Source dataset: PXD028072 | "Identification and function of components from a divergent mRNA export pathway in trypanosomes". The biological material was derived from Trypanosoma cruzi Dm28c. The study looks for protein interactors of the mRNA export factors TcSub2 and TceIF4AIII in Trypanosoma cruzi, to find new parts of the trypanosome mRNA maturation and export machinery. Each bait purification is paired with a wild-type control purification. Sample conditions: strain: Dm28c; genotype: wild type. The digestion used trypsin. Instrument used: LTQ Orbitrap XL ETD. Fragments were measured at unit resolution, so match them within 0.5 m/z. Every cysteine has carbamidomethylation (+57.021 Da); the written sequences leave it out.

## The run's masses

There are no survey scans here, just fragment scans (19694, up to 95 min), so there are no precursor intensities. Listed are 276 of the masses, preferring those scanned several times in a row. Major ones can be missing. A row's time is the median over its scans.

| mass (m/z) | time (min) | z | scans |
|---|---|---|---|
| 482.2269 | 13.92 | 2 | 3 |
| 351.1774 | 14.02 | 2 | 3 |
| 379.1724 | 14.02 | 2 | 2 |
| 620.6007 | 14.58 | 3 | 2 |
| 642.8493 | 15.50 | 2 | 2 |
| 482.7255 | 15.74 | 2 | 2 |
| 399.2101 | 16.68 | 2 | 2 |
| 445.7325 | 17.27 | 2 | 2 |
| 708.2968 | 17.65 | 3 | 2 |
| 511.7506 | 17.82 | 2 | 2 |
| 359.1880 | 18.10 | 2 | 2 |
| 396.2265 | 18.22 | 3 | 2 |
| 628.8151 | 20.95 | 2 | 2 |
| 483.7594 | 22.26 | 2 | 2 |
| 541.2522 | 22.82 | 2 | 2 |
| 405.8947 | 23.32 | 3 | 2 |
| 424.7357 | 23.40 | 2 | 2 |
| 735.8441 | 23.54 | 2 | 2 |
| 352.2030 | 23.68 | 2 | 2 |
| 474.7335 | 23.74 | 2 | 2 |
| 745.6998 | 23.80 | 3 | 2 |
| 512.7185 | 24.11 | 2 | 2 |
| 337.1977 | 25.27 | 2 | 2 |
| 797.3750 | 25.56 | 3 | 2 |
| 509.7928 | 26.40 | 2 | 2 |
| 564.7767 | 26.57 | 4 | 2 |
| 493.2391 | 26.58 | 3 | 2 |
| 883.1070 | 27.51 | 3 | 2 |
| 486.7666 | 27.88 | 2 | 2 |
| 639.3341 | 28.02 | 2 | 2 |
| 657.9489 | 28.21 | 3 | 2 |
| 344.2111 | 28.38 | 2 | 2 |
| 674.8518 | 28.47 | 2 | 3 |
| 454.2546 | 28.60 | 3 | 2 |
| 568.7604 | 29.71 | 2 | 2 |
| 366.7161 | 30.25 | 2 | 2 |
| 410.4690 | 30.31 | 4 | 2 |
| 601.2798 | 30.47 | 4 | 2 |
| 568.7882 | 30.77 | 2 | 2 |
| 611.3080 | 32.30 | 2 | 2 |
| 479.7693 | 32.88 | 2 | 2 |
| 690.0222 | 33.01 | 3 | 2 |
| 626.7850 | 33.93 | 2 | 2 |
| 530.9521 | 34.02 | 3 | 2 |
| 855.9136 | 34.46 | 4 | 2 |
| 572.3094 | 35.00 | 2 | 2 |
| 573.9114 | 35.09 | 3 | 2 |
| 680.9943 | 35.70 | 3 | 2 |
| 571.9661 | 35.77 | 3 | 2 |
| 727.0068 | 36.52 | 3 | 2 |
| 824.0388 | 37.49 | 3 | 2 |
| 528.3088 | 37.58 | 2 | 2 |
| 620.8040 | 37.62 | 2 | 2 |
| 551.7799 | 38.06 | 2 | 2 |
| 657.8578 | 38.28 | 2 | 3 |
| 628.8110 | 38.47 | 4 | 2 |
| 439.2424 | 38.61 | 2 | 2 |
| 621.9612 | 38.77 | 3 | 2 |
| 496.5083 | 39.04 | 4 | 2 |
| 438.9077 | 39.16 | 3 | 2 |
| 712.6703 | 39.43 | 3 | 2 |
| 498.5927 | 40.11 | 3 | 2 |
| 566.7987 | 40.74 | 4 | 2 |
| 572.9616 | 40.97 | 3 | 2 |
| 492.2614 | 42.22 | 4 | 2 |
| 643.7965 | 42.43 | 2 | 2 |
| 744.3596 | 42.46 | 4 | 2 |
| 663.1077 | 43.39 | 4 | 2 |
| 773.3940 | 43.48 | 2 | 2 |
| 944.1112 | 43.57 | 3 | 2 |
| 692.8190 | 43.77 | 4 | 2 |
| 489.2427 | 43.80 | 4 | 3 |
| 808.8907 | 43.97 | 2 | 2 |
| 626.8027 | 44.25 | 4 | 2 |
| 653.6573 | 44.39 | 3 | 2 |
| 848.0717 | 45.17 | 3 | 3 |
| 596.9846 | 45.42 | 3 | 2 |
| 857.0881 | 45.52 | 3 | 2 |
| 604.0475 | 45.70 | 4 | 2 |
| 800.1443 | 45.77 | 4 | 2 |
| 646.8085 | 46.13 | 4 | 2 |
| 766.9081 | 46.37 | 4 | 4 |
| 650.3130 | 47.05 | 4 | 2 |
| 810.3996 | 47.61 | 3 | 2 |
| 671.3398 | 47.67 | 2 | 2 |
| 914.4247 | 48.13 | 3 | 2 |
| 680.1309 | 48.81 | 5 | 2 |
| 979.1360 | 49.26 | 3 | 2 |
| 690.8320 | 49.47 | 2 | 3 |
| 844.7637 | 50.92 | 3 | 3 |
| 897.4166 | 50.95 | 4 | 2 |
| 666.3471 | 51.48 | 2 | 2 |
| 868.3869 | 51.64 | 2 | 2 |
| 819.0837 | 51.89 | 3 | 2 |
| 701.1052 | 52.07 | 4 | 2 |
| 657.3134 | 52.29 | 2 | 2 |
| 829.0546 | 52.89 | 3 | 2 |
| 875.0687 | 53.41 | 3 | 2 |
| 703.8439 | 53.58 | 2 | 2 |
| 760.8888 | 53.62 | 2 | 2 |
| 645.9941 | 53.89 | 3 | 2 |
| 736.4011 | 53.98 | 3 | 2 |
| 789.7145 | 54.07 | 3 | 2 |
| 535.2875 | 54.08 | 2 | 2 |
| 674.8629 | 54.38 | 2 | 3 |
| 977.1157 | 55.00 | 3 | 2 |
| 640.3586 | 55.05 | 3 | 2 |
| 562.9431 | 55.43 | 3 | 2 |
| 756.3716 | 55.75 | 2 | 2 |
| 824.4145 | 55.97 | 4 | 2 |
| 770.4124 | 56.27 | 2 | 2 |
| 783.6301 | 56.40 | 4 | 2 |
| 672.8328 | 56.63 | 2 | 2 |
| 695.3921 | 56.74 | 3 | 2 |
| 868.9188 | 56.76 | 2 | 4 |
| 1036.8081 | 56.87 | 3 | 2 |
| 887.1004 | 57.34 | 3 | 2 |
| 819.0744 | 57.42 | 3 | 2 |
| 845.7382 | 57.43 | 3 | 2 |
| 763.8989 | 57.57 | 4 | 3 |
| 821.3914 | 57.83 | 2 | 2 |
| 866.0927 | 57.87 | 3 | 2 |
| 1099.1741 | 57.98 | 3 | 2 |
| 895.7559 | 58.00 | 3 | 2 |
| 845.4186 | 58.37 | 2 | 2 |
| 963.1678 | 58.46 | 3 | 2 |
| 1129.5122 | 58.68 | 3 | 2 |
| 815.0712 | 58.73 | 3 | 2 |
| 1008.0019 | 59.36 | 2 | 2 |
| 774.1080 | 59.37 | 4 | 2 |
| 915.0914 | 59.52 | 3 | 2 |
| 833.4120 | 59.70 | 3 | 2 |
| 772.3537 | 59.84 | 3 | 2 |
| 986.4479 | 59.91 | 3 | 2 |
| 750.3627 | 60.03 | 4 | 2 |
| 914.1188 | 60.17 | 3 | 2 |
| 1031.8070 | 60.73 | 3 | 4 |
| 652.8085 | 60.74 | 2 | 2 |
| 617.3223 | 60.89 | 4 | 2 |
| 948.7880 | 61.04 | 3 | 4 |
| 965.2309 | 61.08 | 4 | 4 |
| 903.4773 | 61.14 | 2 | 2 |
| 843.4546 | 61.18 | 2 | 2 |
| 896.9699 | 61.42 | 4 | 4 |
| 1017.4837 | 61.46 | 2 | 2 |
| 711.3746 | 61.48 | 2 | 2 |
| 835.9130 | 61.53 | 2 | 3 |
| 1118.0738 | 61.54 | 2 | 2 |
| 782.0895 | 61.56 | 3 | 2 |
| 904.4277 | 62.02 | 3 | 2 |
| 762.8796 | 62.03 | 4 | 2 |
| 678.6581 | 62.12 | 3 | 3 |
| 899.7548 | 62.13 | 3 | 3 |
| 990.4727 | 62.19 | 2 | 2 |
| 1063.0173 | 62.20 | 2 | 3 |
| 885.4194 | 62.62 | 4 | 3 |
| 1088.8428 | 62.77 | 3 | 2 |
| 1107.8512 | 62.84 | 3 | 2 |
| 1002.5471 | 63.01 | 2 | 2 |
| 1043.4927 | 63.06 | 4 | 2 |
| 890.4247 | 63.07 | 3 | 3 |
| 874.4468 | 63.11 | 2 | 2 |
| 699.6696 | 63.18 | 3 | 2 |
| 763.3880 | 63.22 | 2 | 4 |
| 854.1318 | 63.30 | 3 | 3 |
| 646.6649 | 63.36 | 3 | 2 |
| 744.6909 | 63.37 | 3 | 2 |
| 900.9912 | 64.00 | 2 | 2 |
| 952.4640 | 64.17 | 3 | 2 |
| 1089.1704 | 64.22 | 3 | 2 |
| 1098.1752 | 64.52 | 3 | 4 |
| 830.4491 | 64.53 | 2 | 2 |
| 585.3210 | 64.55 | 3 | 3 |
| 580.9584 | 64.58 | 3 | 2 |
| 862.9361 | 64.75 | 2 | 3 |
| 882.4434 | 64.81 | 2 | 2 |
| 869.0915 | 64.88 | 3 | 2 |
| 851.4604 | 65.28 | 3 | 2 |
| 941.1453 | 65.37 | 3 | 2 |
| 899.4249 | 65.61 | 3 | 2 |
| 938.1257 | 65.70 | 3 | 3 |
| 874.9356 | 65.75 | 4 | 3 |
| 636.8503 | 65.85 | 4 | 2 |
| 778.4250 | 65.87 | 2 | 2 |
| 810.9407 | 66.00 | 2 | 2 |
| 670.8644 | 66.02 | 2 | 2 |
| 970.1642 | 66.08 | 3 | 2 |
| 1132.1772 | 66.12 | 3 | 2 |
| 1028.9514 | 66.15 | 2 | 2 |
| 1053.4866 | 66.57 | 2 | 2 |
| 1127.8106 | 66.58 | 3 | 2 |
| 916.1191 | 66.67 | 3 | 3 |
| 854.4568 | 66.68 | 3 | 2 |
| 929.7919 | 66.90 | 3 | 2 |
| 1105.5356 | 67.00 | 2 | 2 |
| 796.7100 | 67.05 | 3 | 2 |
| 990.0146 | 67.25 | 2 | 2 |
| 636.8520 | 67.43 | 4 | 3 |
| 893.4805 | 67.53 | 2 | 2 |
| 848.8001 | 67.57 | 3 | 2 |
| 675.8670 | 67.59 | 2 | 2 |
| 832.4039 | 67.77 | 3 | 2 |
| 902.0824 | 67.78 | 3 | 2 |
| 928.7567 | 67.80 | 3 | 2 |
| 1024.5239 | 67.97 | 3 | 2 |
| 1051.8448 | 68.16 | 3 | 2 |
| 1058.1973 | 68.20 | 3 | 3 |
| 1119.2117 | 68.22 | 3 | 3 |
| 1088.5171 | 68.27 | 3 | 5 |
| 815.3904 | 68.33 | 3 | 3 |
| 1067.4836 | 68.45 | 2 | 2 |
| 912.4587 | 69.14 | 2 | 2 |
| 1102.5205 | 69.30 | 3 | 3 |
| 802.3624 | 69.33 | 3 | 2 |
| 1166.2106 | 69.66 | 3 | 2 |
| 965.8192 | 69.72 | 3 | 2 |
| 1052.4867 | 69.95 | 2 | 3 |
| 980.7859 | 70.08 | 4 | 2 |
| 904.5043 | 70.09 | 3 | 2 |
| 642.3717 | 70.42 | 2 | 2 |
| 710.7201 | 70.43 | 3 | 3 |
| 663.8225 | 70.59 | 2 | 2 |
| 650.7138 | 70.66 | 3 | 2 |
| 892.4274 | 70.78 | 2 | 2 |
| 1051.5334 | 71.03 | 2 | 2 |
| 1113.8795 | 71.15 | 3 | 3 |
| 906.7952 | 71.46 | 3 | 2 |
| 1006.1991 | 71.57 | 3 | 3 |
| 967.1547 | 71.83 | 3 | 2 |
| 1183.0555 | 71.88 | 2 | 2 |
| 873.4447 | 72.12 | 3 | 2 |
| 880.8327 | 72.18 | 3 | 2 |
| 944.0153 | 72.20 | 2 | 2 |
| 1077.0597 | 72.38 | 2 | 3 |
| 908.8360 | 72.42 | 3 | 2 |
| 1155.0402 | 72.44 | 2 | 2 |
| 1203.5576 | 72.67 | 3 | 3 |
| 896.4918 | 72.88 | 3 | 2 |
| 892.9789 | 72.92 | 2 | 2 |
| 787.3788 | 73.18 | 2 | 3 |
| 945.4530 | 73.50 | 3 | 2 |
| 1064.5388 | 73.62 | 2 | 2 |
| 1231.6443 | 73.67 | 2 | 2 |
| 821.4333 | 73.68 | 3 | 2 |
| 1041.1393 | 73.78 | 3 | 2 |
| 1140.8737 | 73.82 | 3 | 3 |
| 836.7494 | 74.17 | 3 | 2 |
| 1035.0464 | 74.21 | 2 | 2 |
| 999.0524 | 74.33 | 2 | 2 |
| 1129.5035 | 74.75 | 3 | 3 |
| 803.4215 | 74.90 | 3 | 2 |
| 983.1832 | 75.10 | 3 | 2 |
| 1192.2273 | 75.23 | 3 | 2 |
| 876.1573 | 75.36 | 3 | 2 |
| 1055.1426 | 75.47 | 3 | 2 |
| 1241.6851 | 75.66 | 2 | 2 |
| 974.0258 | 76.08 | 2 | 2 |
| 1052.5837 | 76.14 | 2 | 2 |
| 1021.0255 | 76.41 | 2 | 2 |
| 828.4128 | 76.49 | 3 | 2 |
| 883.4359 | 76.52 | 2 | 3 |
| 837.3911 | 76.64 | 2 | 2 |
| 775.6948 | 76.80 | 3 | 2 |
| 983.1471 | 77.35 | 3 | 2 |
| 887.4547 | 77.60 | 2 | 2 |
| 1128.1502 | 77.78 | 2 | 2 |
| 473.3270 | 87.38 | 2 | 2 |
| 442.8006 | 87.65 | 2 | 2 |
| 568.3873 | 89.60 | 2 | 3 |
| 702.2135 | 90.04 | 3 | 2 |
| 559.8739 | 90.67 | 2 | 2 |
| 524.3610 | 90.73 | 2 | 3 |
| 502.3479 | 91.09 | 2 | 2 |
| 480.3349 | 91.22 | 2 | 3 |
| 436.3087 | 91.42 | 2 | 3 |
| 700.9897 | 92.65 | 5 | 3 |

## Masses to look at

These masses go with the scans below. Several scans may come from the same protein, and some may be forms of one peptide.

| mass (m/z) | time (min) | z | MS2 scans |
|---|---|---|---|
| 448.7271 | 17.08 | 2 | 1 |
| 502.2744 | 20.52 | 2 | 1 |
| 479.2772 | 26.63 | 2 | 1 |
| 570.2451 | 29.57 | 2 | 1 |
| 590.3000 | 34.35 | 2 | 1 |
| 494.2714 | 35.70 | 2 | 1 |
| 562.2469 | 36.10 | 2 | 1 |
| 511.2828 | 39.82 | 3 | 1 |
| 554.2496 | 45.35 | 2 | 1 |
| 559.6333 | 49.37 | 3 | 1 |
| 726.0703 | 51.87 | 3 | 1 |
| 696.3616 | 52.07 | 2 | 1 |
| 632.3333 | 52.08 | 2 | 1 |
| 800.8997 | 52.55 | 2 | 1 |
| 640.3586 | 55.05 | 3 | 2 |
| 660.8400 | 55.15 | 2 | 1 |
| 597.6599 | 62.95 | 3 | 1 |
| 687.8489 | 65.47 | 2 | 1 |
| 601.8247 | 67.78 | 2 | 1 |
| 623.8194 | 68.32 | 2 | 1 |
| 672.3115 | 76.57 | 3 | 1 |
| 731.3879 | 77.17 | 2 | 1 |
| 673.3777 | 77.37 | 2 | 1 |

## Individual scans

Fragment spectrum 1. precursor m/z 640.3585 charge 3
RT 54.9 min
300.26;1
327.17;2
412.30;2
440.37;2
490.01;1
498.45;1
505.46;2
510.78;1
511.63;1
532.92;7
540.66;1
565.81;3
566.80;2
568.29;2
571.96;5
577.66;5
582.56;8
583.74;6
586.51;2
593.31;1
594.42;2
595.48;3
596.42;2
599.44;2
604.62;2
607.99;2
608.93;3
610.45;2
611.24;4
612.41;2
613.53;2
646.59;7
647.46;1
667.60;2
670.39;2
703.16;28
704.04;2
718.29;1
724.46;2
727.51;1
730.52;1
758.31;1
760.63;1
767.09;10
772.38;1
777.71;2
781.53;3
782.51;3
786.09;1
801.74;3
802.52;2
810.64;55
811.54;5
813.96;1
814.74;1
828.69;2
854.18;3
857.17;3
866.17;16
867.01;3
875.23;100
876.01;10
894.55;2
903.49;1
Peak labels: 586.51: y5; 532.92: y9++; 582.56: y10++; 646.59: y11++; 703.16: y12++; 767.09: y13++; 810.64: y14++; 875.23: y15++; 866.17: y15-H2O++
Shortlist: {"AVESQLQVYSEVIGLRK": 0.99}
Protein: Putative cytoskeleton associated protein (C4B63_76g22, A0A2V2UYF6)

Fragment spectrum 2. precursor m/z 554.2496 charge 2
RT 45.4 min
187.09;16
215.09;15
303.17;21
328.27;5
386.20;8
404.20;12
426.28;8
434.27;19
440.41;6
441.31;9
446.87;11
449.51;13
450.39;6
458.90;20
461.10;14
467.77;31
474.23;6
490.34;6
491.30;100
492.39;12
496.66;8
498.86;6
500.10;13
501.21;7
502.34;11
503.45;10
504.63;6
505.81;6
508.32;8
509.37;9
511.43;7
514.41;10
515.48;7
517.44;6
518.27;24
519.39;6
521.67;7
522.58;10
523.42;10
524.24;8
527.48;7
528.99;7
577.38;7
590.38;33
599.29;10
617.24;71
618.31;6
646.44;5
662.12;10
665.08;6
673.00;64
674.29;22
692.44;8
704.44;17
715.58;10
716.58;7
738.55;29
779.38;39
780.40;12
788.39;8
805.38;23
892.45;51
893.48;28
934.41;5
Peak labels: 434.27: y3; 491.30: y4; 590.38: y5; 704.44: y6; 934.41: y8; 467.77: y8++; 404.20: b3; 518.27: b4; 617.24: b5; 674.29: b6; 474.23: y4-NH3; 386.20: b3-H2O; 599.29: b5-H2O; 490.34: a4; 303.17: b2 or y2; 788.39: b7-NH3 or y7-NH3; 805.38: b7 or y7; 492.39: y4 iso1; 519.39: b4 iso1; 618.31: b5 iso1
Shortlist: {"[Acetyl]-METNVGMQR": 0.99}
Protein: Putative cytoskeleton associated protein (C4B63_76g22, A0A2V2UYF6)

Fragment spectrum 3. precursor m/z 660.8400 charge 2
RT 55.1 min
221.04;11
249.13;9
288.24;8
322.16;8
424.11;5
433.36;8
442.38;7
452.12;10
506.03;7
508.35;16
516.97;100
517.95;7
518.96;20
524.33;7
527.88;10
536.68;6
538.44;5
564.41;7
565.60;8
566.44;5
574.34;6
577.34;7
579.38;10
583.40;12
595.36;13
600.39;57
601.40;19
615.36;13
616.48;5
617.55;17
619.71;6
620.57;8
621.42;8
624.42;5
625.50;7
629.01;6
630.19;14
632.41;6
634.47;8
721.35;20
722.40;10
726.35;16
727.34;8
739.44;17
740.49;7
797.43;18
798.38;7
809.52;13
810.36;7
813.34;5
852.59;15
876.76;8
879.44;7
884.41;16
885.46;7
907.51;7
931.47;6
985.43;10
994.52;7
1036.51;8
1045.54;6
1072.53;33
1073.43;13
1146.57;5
Peak labels: 600.39: y5; 516.97: y8++; 452.12: b3; 721.35: b5; 931.47: b7; 1045.54: b8; 1146.57: b9; 583.40: y5-NH3; 739.44: y6-NH3; 852.59: y7-NH3; 424.11: a3; 601.40: y5 iso1; 722.40: b5 iso1; 740.49: y6-NH3 iso1
Shortlist: {"[Acetyl]-MDYLRPINTR": 0.99}
Protein: Present in the outer mitochondrial membrane proteome 31 (TCDM_06364, V5AWV4)

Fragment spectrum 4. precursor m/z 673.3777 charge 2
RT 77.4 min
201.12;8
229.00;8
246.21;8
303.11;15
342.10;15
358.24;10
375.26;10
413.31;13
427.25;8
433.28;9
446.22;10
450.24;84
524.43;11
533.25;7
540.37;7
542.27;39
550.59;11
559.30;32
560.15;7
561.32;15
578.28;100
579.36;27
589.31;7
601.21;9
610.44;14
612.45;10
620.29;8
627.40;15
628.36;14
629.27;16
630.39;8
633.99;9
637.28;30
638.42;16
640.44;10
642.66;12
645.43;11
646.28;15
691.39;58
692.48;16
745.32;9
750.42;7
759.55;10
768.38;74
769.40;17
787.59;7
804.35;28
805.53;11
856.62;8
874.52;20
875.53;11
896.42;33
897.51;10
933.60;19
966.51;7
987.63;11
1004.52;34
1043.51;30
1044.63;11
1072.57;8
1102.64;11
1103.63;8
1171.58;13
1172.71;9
Peak labels: 303.11: y2; 450.24: y3; 578.28: y4; 691.39: y5; 804.35: y6; 933.60: y7; 1004.52: y8; 559.30: y9++; 229.00: b2; 342.10: b3; 413.31: b4; 542.27: b5; 768.38: b7; 896.42: b8; 1043.51: b9; 1171.58: b10; 561.32: y4-NH3; 637.28: b6-H2O; 750.42: b7-H2O; 201.12: a2; 579.36: y4 iso1; 638.42: b6-H2O iso1; 692.48: y5 iso1; 769.40: b7 iso1; 805.53: y6 iso1; 897.51: b8 iso1; 1044.63: b9 iso1; 1172.71: b10 iso1
Shortlist: {"DIIAELLQFQR": 0.99}
Protein: Uncharacterized protein (TCDM_07456, V5DAI7)

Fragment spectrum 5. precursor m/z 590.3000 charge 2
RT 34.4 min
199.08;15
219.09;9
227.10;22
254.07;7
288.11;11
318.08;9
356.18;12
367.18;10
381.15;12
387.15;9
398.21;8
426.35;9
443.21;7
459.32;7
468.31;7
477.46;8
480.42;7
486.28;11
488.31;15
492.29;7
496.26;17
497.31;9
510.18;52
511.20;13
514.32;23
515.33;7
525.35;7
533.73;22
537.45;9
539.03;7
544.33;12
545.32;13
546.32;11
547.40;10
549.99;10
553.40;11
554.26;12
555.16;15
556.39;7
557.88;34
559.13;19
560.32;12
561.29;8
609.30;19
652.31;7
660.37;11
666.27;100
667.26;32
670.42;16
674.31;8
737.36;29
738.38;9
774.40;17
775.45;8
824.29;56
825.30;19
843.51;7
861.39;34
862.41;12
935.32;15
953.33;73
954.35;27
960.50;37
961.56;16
Peak labels: 381.15: y3; 510.18: y4; 609.30: y5; 666.27: y6; 737.36: y7; 824.29: y8; 953.33: y9; 533.73: y10++; 227.10: b2; 356.18: b3; 443.21: b4; 514.32: b5; 670.42: b7; 492.29: y4-H2O; 468.31: y9-H2O++; 496.26: b5-H2O; 652.31: b7-H2O; 199.08: a2; 486.28: a5; 511.20: y4 iso1; 515.33: b5 iso1; 667.26: y6 iso1; 738.38: y7 iso1; 825.30: y8 iso1; 954.35: y9 iso1
Shortlist: {"LLESAGVEM[Oxidation]SK": 0.99}
Protein: a variant or close relative of Putative cytoskeleton associated protein (C4B63_76g22, A0A2V2UYF6)

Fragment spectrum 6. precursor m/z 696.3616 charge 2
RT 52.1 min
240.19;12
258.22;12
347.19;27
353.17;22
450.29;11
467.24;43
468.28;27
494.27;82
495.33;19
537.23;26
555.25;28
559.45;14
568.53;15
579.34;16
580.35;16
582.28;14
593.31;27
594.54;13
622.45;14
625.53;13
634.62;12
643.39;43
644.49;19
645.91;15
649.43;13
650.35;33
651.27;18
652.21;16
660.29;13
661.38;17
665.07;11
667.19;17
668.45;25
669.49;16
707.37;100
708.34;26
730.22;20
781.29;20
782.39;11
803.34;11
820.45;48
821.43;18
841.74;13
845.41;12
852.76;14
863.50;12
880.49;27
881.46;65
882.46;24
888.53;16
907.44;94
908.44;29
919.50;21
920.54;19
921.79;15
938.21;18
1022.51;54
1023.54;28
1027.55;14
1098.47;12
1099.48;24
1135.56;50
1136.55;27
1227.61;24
Peak labels: 347.19: y3; 494.27: y4; 593.31: y5; 707.37: y6; 820.45: y7; 907.44: y8; 1022.51: y9; 1135.56: y10; 568.53: y10++; 240.19: b2-NH3; 353.17: b3-NH3; 467.24: b4-H2O; 555.25: b5-NH3; 781.29: b7-H2O; 880.49: b8-H2O; 881.46: b8-NH3; 1027.55: b9-H2O; 1098.47: b10-H2O; 1099.48: b10-NH3; 1227.61: b11-H2O; 495.33: y4 iso1; 708.34: y6 iso1; 821.43: y7 iso1; 882.46: b8-NH3 iso1; 908.44: y8 iso1; 1023.54: y9 iso1; 1136.55: y10 iso1
Shortlist: {"QQLDSINVFAEK": 0.99}
Protein: Putative cytoskeleton associated protein (C4B63_76g22, A0A2V2UYF6)

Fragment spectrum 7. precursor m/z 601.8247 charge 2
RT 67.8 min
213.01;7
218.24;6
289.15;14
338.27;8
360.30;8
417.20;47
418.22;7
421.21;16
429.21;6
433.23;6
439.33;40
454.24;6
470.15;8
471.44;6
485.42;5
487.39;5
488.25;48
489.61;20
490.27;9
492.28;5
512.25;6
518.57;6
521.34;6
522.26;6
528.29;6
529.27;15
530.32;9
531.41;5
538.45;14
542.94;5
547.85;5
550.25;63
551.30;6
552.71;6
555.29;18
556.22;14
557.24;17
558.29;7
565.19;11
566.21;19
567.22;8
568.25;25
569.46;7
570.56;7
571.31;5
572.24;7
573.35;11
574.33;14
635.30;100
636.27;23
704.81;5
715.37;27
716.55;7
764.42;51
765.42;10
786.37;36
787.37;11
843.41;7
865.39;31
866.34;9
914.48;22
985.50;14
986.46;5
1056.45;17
Peak labels: 218.24: y2; 289.15: y3; 360.30: y4; 417.20: y5; 488.25: y6; 635.30: y7; 764.42: y8; 865.39: y9; 433.23: y9++; 338.27: b3; 439.33: b4; 568.25: b5; 715.37: b6; 786.37: b7; 843.41: b8; 914.48: b9; 985.50: b10; 1056.45: b11; 421.21: b4-H2O; 550.25: b5-H2O; 418.22: y5 iso1; 636.27: y7 iso1; 716.55: b6 iso1; 765.42: y8 iso1; 787.37: b7 iso1; 866.34: y9 iso1; 986.46: b10 iso1
Shortlist: {"[Gln->pyro-Glu]-QLLTEFAGAAAK": 0.99}
Protein: Signal recognition particle subunit SRP72 (TCDM_05371, V5BJ44)

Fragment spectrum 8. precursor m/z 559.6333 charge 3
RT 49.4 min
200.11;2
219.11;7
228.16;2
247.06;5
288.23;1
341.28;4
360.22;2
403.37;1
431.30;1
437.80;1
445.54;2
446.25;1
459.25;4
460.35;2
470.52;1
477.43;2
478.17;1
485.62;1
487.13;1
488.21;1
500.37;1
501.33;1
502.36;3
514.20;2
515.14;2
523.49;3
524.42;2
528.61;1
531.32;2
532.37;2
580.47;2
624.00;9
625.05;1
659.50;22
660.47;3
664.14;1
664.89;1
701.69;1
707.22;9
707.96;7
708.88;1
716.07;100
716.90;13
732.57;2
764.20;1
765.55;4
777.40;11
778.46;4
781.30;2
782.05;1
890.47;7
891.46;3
Peak labels: 459.25: y7++; 624.00: y10++; 659.50: y11++; 716.07: y12++; 765.55: y13++; 247.06: b2; 219.11: a2; 707.22: y12-H2O++ or y12-NH3++
Shortlist: {"FVLASIEEKENELR": 0.99}
Protein: Putative cytoskeleton associated protein (C4B63_76g22, A0A2V2UYF6)

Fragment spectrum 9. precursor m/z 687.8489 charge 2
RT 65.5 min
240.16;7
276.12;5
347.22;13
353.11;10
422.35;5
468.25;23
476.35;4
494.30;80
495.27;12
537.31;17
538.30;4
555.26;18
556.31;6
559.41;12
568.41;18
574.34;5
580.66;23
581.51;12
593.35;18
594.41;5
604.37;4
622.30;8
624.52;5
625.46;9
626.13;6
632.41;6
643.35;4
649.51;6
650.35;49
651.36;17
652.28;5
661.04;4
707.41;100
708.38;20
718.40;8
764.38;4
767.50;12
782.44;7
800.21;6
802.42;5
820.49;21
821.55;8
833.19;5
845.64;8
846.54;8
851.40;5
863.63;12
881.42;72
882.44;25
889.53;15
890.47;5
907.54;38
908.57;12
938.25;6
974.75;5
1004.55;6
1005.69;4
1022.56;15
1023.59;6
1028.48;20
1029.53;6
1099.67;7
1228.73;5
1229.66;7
Compared with scan 6, this peptide measures about 17.03 Da lighter. The peaks in common include scan 6's y3, y4, y5, y6, y7, y8, y9 and y10++.
Peak labels: 276.12: y2; 347.22: y3; 494.30: y4; 593.35: y5; 707.41: y6; 820.49: y7; 907.54: y8; 1022.56: y9; 568.41: y10++; 632.41: y11++; 240.16: b2; 353.11: b3; 468.25: b4; 555.26: b5; 782.44: b7; 881.42: b8; 1028.48: b9; 1099.67: b10; 1228.73: b11; 476.35: y4-H2O; 802.42: y7-H2O; 889.53: y8-H2O; 1004.55: y9-H2O; 559.41: y10-H2O++; 537.31: b5-H2O; 650.35: b6-H2O; 764.38: b7-H2O; 495.27: y4 iso1; 556.31: b5 iso1; 594.41: y5 iso1; 708.38: y6 iso1; 821.55: y7 iso1; 882.44: b8 iso1; 908.57: y8 iso1; 1005.69: y9-H2O iso1; 1023.59: y9 iso1; 1029.53: b9 iso1
Shortlist: {"[Gln->pyro-Glu]-QQLDSINVFAEK": 0.99}
Protein: Putative cytoskeleton associated protein (C4B63_76g22, A0A2V2UYF6)

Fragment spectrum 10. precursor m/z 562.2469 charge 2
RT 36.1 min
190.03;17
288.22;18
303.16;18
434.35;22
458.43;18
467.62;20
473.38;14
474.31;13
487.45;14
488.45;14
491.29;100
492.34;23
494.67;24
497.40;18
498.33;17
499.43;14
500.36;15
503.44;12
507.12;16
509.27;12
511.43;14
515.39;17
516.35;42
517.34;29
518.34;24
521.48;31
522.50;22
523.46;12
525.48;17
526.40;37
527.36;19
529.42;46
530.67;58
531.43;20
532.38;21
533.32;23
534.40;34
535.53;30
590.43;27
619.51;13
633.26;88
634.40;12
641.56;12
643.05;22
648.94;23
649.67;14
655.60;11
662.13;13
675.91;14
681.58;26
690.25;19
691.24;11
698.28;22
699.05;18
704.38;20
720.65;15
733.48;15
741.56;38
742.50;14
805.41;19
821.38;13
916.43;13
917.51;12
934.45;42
Compared with scan 2, the neutral mass is about 15.99 Da heavier. Shared peaks include that scan's y3, y4, y5, y6 and y8. Shifted by that mass: that scan's b4 to 534.40, b5 to 633.26, b6 to 690.25.
Peak labels: 303.16: y2; 434.35: y3; 491.29: y4; 590.43: y5; 704.38: y6; 805.41: y7; 934.45: y8; 190.03: b1; 534.40: b4; 633.26: b5; 690.25: b6; 821.38: b7; 516.35: b4-H2O; 492.34: y4 iso1; 634.40: b5 iso1; 691.24: b6 iso1
Shortlist: {"[Acetyl]-M[Oxidation]ETNVGMQR": 0.99}
Protein: Putative cytoskeleton associated protein (C4B63_76g22, A0A2V2UYF6)

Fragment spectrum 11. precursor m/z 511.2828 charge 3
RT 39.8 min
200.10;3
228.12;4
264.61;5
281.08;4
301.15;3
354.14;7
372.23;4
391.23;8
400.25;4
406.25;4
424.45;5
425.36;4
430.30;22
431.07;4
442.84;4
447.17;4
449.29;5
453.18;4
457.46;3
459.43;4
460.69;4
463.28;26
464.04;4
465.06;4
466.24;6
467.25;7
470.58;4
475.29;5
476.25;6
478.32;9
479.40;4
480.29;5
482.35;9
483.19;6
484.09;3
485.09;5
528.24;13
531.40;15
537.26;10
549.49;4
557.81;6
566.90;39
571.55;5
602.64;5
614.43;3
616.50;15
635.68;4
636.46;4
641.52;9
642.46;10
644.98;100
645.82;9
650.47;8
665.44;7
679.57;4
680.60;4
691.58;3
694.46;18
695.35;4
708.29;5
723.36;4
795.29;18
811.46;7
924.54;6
Peak labels: 391.23: y3; 528.24: y4; 641.52: y5; 811.46: y7; 406.25: y7++; 924.54: y8; 531.40: y9++; 566.90: y10++; 616.50: y11++; 644.98: y12++; 430.30: y12+++; 694.46: y13++; 482.35: y14+++; 301.15: b4; 400.25: b5
Shortlist: {"SGVGVAHLGILHSER": 0.99}
Protein: V-type proton ATPase proteolipid subunit (C3747_243g28, A0A2V2VNW2)

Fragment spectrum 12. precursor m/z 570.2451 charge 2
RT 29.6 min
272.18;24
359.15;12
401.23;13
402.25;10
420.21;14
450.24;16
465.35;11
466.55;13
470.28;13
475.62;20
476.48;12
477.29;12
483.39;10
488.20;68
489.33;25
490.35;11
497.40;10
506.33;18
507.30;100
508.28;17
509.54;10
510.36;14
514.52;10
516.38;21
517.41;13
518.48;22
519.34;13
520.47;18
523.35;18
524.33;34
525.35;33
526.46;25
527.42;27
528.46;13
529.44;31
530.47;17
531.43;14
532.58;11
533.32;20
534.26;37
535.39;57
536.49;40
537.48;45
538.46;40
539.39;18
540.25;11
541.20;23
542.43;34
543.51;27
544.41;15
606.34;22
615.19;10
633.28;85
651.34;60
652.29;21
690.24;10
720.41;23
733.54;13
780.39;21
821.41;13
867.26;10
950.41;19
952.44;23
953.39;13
Against scan 10, this peptide measures about 16.00 Da heavier. Shared peaks include scan 10's b4, b5 and b6. Shifted by that mass: scan 10's y3 to 450.24, y4 to 507.30, y5 to 606.34, y6 to 720.41, y7 to 821.41.
Peak labels: 450.24: y3; 507.30: y4; 606.34: y5; 720.41: y6; 821.41: y7; 950.41: y8; 420.21: b3; 534.26: b4; 633.28: b5; 690.24: b6; 508.28: y4 iso1
Shortlist: {"[Acetyl]-M[Oxidation]ETNVGM[Oxidation]QR": 0.99}
Protein: Putative cytoskeleton associated protein (C4B63_76g22, A0A2V2UYF6)

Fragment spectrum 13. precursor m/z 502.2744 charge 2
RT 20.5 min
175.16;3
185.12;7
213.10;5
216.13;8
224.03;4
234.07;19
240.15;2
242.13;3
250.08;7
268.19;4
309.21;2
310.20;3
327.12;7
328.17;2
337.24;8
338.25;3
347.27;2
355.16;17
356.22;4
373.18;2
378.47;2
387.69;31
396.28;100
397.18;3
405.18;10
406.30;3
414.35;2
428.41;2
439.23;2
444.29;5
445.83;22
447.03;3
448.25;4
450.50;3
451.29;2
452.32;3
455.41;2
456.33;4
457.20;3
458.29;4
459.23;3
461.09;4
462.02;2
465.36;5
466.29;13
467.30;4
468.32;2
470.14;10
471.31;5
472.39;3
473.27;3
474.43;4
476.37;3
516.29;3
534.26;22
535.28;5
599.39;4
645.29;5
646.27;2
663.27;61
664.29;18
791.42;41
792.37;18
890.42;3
Peak labels: 175.16: y1; 405.18: y3; 534.26: y4; 663.27: y5; 791.42: y6; 396.28: y6++; 890.42: y7; 445.83: y7++; 213.10: b2; 470.14: b4; 599.39: b5; 516.29: y4-H2O; 645.29: y5-H2O; 452.32: b4-H2O; 185.12: a2; 406.30: y3 iso1; 535.28: y4 iso1; 664.29: y5 iso1; 792.37: y6 iso1
Shortlist: {"LVKEETER": 0.99}
Protein: Putative cytoskeleton associated protein (C4B63_76g22, A0A2V2UYF6)

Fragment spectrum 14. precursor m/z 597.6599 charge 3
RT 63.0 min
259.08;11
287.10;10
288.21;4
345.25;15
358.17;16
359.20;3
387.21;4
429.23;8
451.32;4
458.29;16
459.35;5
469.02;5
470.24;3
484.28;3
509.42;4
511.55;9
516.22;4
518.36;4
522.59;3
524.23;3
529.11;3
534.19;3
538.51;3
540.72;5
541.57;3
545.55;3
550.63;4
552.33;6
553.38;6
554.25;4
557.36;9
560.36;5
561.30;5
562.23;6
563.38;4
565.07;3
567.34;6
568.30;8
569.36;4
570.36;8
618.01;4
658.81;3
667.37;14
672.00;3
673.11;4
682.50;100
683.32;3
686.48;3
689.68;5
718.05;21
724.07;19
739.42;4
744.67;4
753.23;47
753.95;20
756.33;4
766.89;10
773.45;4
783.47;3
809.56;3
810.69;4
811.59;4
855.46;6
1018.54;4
Peak labels: 345.25: y3; 458.29: y4; 557.36: y5; 686.48: y6; 773.45: y7; 518.36: y9++; 387.21: b4; 855.46: b8; 1018.54: b9; 667.37: b12++; 724.07: b13++; 459.35: y4 iso1
Shortlist: {"AVESQLQVYSEVIGLR": 0.90}
Protein: Putative cytoskeleton associated protein (C4B63_76g22, A0A2V2UYF6)

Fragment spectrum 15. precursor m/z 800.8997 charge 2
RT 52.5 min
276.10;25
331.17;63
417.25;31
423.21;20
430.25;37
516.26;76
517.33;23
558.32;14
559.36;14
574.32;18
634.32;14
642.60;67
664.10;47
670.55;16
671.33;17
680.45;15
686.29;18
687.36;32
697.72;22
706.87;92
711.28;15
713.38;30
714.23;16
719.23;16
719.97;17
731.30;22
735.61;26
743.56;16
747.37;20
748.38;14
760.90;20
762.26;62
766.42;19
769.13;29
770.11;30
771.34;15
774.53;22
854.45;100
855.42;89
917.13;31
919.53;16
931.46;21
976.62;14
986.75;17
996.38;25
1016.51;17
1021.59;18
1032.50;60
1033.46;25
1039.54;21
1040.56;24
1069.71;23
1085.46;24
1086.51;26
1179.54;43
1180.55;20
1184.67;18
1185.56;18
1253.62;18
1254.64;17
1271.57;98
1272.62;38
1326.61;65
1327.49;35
Peak labels: 417.25: y3; 516.26: y4; 854.45: y7; 1039.54: y9; 642.60: y11++; 706.87: y12++; 747.37: b6; 1085.46: b9; 1184.67: b10; 517.33: y4 iso1
Shortlist: {"[Acetyl]-M[Oxidation]QPFGQPQIVQNR": 0.95}
Protein: C3H1-type domain-containing protein (C4B63_116g22, A0A2V2UQS6)

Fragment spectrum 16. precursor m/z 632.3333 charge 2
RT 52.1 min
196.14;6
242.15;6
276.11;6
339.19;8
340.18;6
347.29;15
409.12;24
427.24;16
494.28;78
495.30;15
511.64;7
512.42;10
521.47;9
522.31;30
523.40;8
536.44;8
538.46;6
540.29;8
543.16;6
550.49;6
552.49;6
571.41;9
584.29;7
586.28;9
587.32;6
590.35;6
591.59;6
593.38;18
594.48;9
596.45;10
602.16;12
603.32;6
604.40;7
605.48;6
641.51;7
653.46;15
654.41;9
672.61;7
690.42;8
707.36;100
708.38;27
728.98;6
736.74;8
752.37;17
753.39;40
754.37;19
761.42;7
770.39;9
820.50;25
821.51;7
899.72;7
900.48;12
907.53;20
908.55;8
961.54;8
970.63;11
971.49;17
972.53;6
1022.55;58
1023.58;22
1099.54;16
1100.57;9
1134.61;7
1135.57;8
Compared with scan 6, this peptide measures about 128.06 Da lighter. The peaks in common include scan 6's y3, y4, y5, y6, y7, y8, y9 and y10.
Peak labels: 276.11: y2; 347.29: y3; 494.28: y4; 593.38: y5; 707.36: y6; 820.50: y7; 907.53: y8; 1022.55: y9; 1135.57: y10; 242.15: b2; 770.39: b7; 690.42: y6-NH3; 339.19: b3-H2O; 427.24: b4-NH3; 540.29: b5-NH3; 653.46: b6-H2O; 752.37: b7-H2O; 753.39: b7-NH3; 900.48: b8-NH3; 971.49: b9-NH3; 1099.54: b10-H2O; 495.30: y4 iso1; 594.48: y5 iso1; 708.38: y6 iso1; 754.37: b7-NH3 iso1; 821.51: y7 iso1; 908.55: y8 iso1; 972.53: b9-NH3 iso1; 1023.58: y9 iso1
Shortlist: {"QLDSINVFAEK": 0.99}
Protein: Putative cytoskeleton associated protein (C4B63_76g22, A0A2V2UYF6)

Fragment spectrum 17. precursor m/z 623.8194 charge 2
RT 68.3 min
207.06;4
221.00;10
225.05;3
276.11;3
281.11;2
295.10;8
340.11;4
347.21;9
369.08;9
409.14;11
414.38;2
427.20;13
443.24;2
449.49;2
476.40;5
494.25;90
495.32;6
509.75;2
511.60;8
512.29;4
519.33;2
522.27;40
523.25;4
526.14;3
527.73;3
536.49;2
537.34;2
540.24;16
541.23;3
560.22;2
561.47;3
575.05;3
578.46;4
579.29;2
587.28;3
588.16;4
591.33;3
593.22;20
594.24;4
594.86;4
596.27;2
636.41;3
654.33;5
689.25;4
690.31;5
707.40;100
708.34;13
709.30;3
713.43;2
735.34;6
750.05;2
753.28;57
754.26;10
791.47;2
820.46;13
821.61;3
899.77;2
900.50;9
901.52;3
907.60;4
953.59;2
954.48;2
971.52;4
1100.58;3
Against scan 16, this peptide measures about 17.03 Da lighter. Shared peaks include that scan's y2, y3, y4, y5, y6, y7 and y8. Moved by the same mass: scan 16's b2 to 225.05, b7 to 753.28.
Peak labels: 276.11: y2; 347.21: y3; 494.25: y4; 593.22: y5; 707.40: y6; 820.46: y7; 907.60: y8; 511.60: y9++; 225.05: b2; 340.11: b3; 427.20: b4; 540.24: b5; 654.33: b6; 753.28: b7; 900.50: b8; 971.52: b9; 1100.58: b10; 690.31: y6-NH3; 207.06: b2-H2O; 409.14: b4-H2O; 522.27: b5-H2O; 735.34: b7-H2O; 495.32: y4 iso1; 541.23: b5 iso1; 594.24: y5 iso1; 708.34: y6 iso1; 754.26: b7 iso1; 821.61: y7 iso1; 901.52: b8 iso1
Shortlist: {"[Gln->pyro-Glu]-QLDSINVFAEK": 0.99}
Protein: Putative cytoskeleton associated protein (C4B63_76g22, A0A2V2UYF6)

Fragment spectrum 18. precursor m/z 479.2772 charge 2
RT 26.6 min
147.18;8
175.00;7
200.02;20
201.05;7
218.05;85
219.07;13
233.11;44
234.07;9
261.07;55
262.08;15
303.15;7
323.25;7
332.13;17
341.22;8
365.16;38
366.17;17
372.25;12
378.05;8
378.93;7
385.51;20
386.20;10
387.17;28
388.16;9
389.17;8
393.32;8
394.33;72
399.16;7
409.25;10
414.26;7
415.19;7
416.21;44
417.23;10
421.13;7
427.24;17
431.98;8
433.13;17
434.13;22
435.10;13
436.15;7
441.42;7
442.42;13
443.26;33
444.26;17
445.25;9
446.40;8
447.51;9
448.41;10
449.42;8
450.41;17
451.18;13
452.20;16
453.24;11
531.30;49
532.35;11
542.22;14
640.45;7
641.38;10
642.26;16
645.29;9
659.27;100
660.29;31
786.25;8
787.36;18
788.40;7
Peak labels: 175.00: y1; 303.15: y2; 416.21: y3; 531.30: y4; 659.27: y5; 787.36: y6; 394.33: y6++; 427.24: b4; 542.22: b5; 642.26: y5-NH3; 409.25: b4-H2O; 417.23: y3 iso1; 532.35: y4 iso1; 660.29: y5 iso1; 788.40: y6 iso1
Shortlist: {"GLKQDLQR": 0.99}
Protein: a variant or close relative of Putative cytoskeleton associated protein (C4B63_76g22, A0A2V2UYF6)

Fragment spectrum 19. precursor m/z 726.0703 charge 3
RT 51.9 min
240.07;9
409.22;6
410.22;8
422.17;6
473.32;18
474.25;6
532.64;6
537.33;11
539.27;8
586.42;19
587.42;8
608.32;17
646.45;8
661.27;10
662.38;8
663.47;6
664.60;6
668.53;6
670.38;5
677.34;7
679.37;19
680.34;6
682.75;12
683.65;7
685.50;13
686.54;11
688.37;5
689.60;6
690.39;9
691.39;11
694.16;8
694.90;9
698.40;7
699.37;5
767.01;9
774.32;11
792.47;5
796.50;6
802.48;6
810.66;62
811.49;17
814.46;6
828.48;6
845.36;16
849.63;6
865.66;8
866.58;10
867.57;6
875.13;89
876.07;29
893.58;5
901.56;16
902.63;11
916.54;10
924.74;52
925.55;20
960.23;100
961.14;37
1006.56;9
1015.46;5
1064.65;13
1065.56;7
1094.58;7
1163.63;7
Relative to scan 1, the neutral mass is about 257.14 Da heavier. Recurring here: scan 1's y5, y11++, y13++, y14++ and y15++.
Peak labels: 473.32: y4; 586.42: y5; 685.50: y6; 814.46: y7; 901.56: y8; 1064.65: y9; 1163.63: y10; 646.45: y11++; 767.01: y13++; 810.66: y14++; 875.13: y15++; 924.74: y16++; 960.23: y17++; 668.53: y6-NH3; 240.07: b2-H2O; 410.22: b4-H2O; 539.27: b5-H2O; 1094.58: b10-H2O; 1006.56: b18-H2O++; 474.25: y4 iso1; 587.42: y5 iso1; 902.63: y8 iso1; 1065.56: y9 iso1
Shortlist: {"EKAVESQLQVYSEVIGLRK": 0.99}
Protein: Putative cytoskeleton associated protein (C4B63_76g22, A0A2V2UYF6)

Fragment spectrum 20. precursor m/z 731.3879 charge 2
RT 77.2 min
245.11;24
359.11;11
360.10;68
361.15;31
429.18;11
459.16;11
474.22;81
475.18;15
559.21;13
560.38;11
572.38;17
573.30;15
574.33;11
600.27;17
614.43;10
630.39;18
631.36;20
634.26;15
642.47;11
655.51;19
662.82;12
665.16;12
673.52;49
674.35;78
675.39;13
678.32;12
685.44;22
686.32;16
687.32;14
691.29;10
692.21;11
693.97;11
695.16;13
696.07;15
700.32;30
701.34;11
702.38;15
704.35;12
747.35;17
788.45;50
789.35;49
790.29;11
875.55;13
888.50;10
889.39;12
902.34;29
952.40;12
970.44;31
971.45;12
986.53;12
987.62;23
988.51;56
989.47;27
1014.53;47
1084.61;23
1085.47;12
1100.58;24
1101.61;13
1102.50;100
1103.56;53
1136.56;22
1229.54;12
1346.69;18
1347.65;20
Peak labels: 360.10: y3; 474.22: y4; 674.35: y6; 789.35: y7; 902.34: y8; 1136.56: y10; 560.38: b5; 673.52: b6; 788.45: b7; 875.55: b8; 988.51: b9; 1102.50: b10; 1346.69: b12; 245.11: y2-H2O; 655.51: b6-H2O; 1084.61: b10-H2O; 475.18: y4 iso1; 675.39: y6 iso1; 790.29: y7 iso1; 989.47: b9 iso1; 1085.47: b10-H2O iso1; 1103.56: b10 iso1
Shortlist: {"VILSFLDSINPM[Oxidation]P": 0.99}
Protein: Succinate dehydrogenase cytochrome B subunit (TCDM_14138, V5BSK5)

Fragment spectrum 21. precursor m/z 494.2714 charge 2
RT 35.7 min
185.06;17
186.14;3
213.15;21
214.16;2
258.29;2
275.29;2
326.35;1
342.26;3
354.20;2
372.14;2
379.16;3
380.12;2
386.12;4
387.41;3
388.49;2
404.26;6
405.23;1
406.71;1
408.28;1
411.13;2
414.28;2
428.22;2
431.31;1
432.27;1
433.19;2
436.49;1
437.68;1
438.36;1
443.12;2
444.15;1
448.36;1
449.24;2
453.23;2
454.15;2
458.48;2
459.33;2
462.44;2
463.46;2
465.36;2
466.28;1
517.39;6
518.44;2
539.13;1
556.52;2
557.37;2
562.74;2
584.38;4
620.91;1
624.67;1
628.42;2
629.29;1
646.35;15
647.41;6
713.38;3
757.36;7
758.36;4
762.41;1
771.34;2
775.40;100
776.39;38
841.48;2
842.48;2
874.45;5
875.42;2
Peak labels: 275.29: y2; 404.26: y3; 646.35: y5; 874.45: y7; 342.26: b3; 584.38: b5; 713.38: b6; 841.48: b7; 405.23: y3 iso1; 647.41: y5 iso1; 875.42: y7 iso1
Shortlist: {"LDLLEEQK": 0.85, "anything else": 0.15}
Protein: Plus3 domain-containing protein (TCDM_05870, V5BHW6)

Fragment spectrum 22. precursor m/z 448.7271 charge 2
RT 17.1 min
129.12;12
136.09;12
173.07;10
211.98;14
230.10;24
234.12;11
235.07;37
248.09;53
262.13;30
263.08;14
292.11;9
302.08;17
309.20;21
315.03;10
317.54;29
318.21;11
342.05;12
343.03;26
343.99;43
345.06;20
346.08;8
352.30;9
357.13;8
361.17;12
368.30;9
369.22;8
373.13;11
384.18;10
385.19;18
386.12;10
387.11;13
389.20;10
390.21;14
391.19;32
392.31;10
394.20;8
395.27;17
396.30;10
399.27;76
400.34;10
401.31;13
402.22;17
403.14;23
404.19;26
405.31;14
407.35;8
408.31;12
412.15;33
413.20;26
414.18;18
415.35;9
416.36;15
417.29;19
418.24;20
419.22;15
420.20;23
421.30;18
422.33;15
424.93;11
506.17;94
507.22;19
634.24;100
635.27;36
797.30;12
Peak labels: 262.13: y2; 506.17: y4; 634.24: y5; 797.30: y6; 399.27: y6++; 263.08: b2; 235.07: a2; 373.13: y3-H2O or b3-H2O; 391.19: y3 or b3; 136.09: immonium Y; 507.22: y4 iso1
Shortlist: {"VYKDESR": 0.99}
Protein: a variant or close relative of Putative cytoskeleton associated protein (C4B63_76g22, A0A2V2UYF6)

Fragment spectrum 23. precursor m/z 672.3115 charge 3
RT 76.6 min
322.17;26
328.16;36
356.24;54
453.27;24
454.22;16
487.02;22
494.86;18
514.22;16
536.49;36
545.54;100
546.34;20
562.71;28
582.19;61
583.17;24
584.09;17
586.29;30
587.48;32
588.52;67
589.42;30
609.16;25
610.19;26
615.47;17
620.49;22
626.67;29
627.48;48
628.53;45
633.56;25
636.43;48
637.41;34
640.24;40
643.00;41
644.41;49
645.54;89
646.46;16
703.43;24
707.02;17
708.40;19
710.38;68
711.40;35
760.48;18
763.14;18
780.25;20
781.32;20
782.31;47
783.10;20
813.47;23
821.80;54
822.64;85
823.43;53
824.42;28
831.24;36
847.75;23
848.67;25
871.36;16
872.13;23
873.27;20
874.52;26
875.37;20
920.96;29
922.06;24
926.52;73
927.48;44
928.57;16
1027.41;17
Peak labels: -
Shortlist: none found

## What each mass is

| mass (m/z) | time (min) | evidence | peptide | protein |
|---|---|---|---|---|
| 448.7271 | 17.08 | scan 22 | VYKDESR | a variant or close relative of Putative cytoskeleton associated protein (A0A2V2UYF6) |
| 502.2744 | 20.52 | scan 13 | LVKEETER | Putative cytoskeleton associated protein (A0A2V2UYF6) |
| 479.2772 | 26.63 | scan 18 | GLKQDLQR | a variant or close relative of Putative cytoskeleton associated protein (A0A2V2UYF6) |
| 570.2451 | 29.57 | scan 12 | [Acetyl]-M[Oxidation]ETNVGM[Oxidation]QR | Putative cytoskeleton associated protein (A0A2V2UYF6) |
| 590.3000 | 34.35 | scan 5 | LLESAGVEM[Oxidation]SK | a variant or close relative of Putative cytoskeleton associated protein (A0A2V2UYF6) |
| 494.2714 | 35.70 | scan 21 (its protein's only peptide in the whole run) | LDLLEEQK | Plus3 domain-containing protein (V5BHW6) (rests on one peptide) |
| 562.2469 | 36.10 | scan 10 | [Acetyl]-M[Oxidation]ETNVGMQR | Putative cytoskeleton associated protein (A0A2V2UYF6) |
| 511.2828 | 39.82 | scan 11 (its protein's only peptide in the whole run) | SGVGVAHLGILHSER | V-type proton ATPase proteolipid subunit (A0A2V2VNW2) (rests on one peptide) |
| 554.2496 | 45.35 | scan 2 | [Acetyl]-METNVGMQR | Putative cytoskeleton associated protein (A0A2V2UYF6) |
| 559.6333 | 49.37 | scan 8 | FVLASIEEKENELR | Putative cytoskeleton associated protein (A0A2V2UYF6) |
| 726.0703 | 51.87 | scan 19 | EKAVESQLQVYSEVIGLRK | Putative cytoskeleton associated protein (A0A2V2UYF6) |
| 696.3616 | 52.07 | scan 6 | QQLDSINVFAEK | Putative cytoskeleton associated protein (A0A2V2UYF6) |
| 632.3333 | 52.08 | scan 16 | QLDSINVFAEK | Putative cytoskeleton associated protein (A0A2V2UYF6) |
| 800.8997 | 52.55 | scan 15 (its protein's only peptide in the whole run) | [Acetyl]-M[Oxidation]QPFGQPQIVQNR | C3H1-type domain-containing protein (A0A2V2UQS6) (rests on one peptide) |
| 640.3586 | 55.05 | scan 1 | AVESQLQVYSEVIGLRK | Putative cytoskeleton associated protein (A0A2V2UYF6) |
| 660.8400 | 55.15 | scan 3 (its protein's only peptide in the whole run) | [Acetyl]-MDYLRPINTR | Present in the outer mitochondrial membrane proteome 31 (V5AWV4) (rests on one peptide) |
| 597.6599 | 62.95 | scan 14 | AVESQLQVYSEVIGLR | Putative cytoskeleton associated protein (A0A2V2UYF6) |
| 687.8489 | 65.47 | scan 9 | [Gln->pyro-Glu]-QQLDSINVFAEK | Putative cytoskeleton associated protein (A0A2V2UYF6) |
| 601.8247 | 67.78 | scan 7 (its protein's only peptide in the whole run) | [Gln->pyro-Glu]-QLLTEFAGAAAK | Signal recognition particle subunit SRP72 (V5BJ44) (rests on one peptide) |
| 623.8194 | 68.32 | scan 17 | [Gln->pyro-Glu]-QLDSINVFAEK | Putative cytoskeleton associated protein (A0A2V2UYF6) |
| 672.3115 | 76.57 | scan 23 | unassigned | - |
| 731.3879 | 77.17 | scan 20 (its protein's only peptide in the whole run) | VILSFLDSINPM[Oxidation]P | Succinate dehydrogenase cytochrome B subunit (V5BSK5) (rests on one peptide) |
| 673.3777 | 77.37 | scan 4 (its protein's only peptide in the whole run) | DIIAELLQFQR | Uncharacterized protein (V5DAI7) (rests on one peptide) |

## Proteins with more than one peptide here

- Scans 1, 2, 5, 6, 8, 9, 10, 12, 13, 14, 16, 17, 18, 19 and 22: 11 peptides of Putative cytoskeleton associated protein (C4B63_76g22, A0A2V2UYF6) or of its close relatives.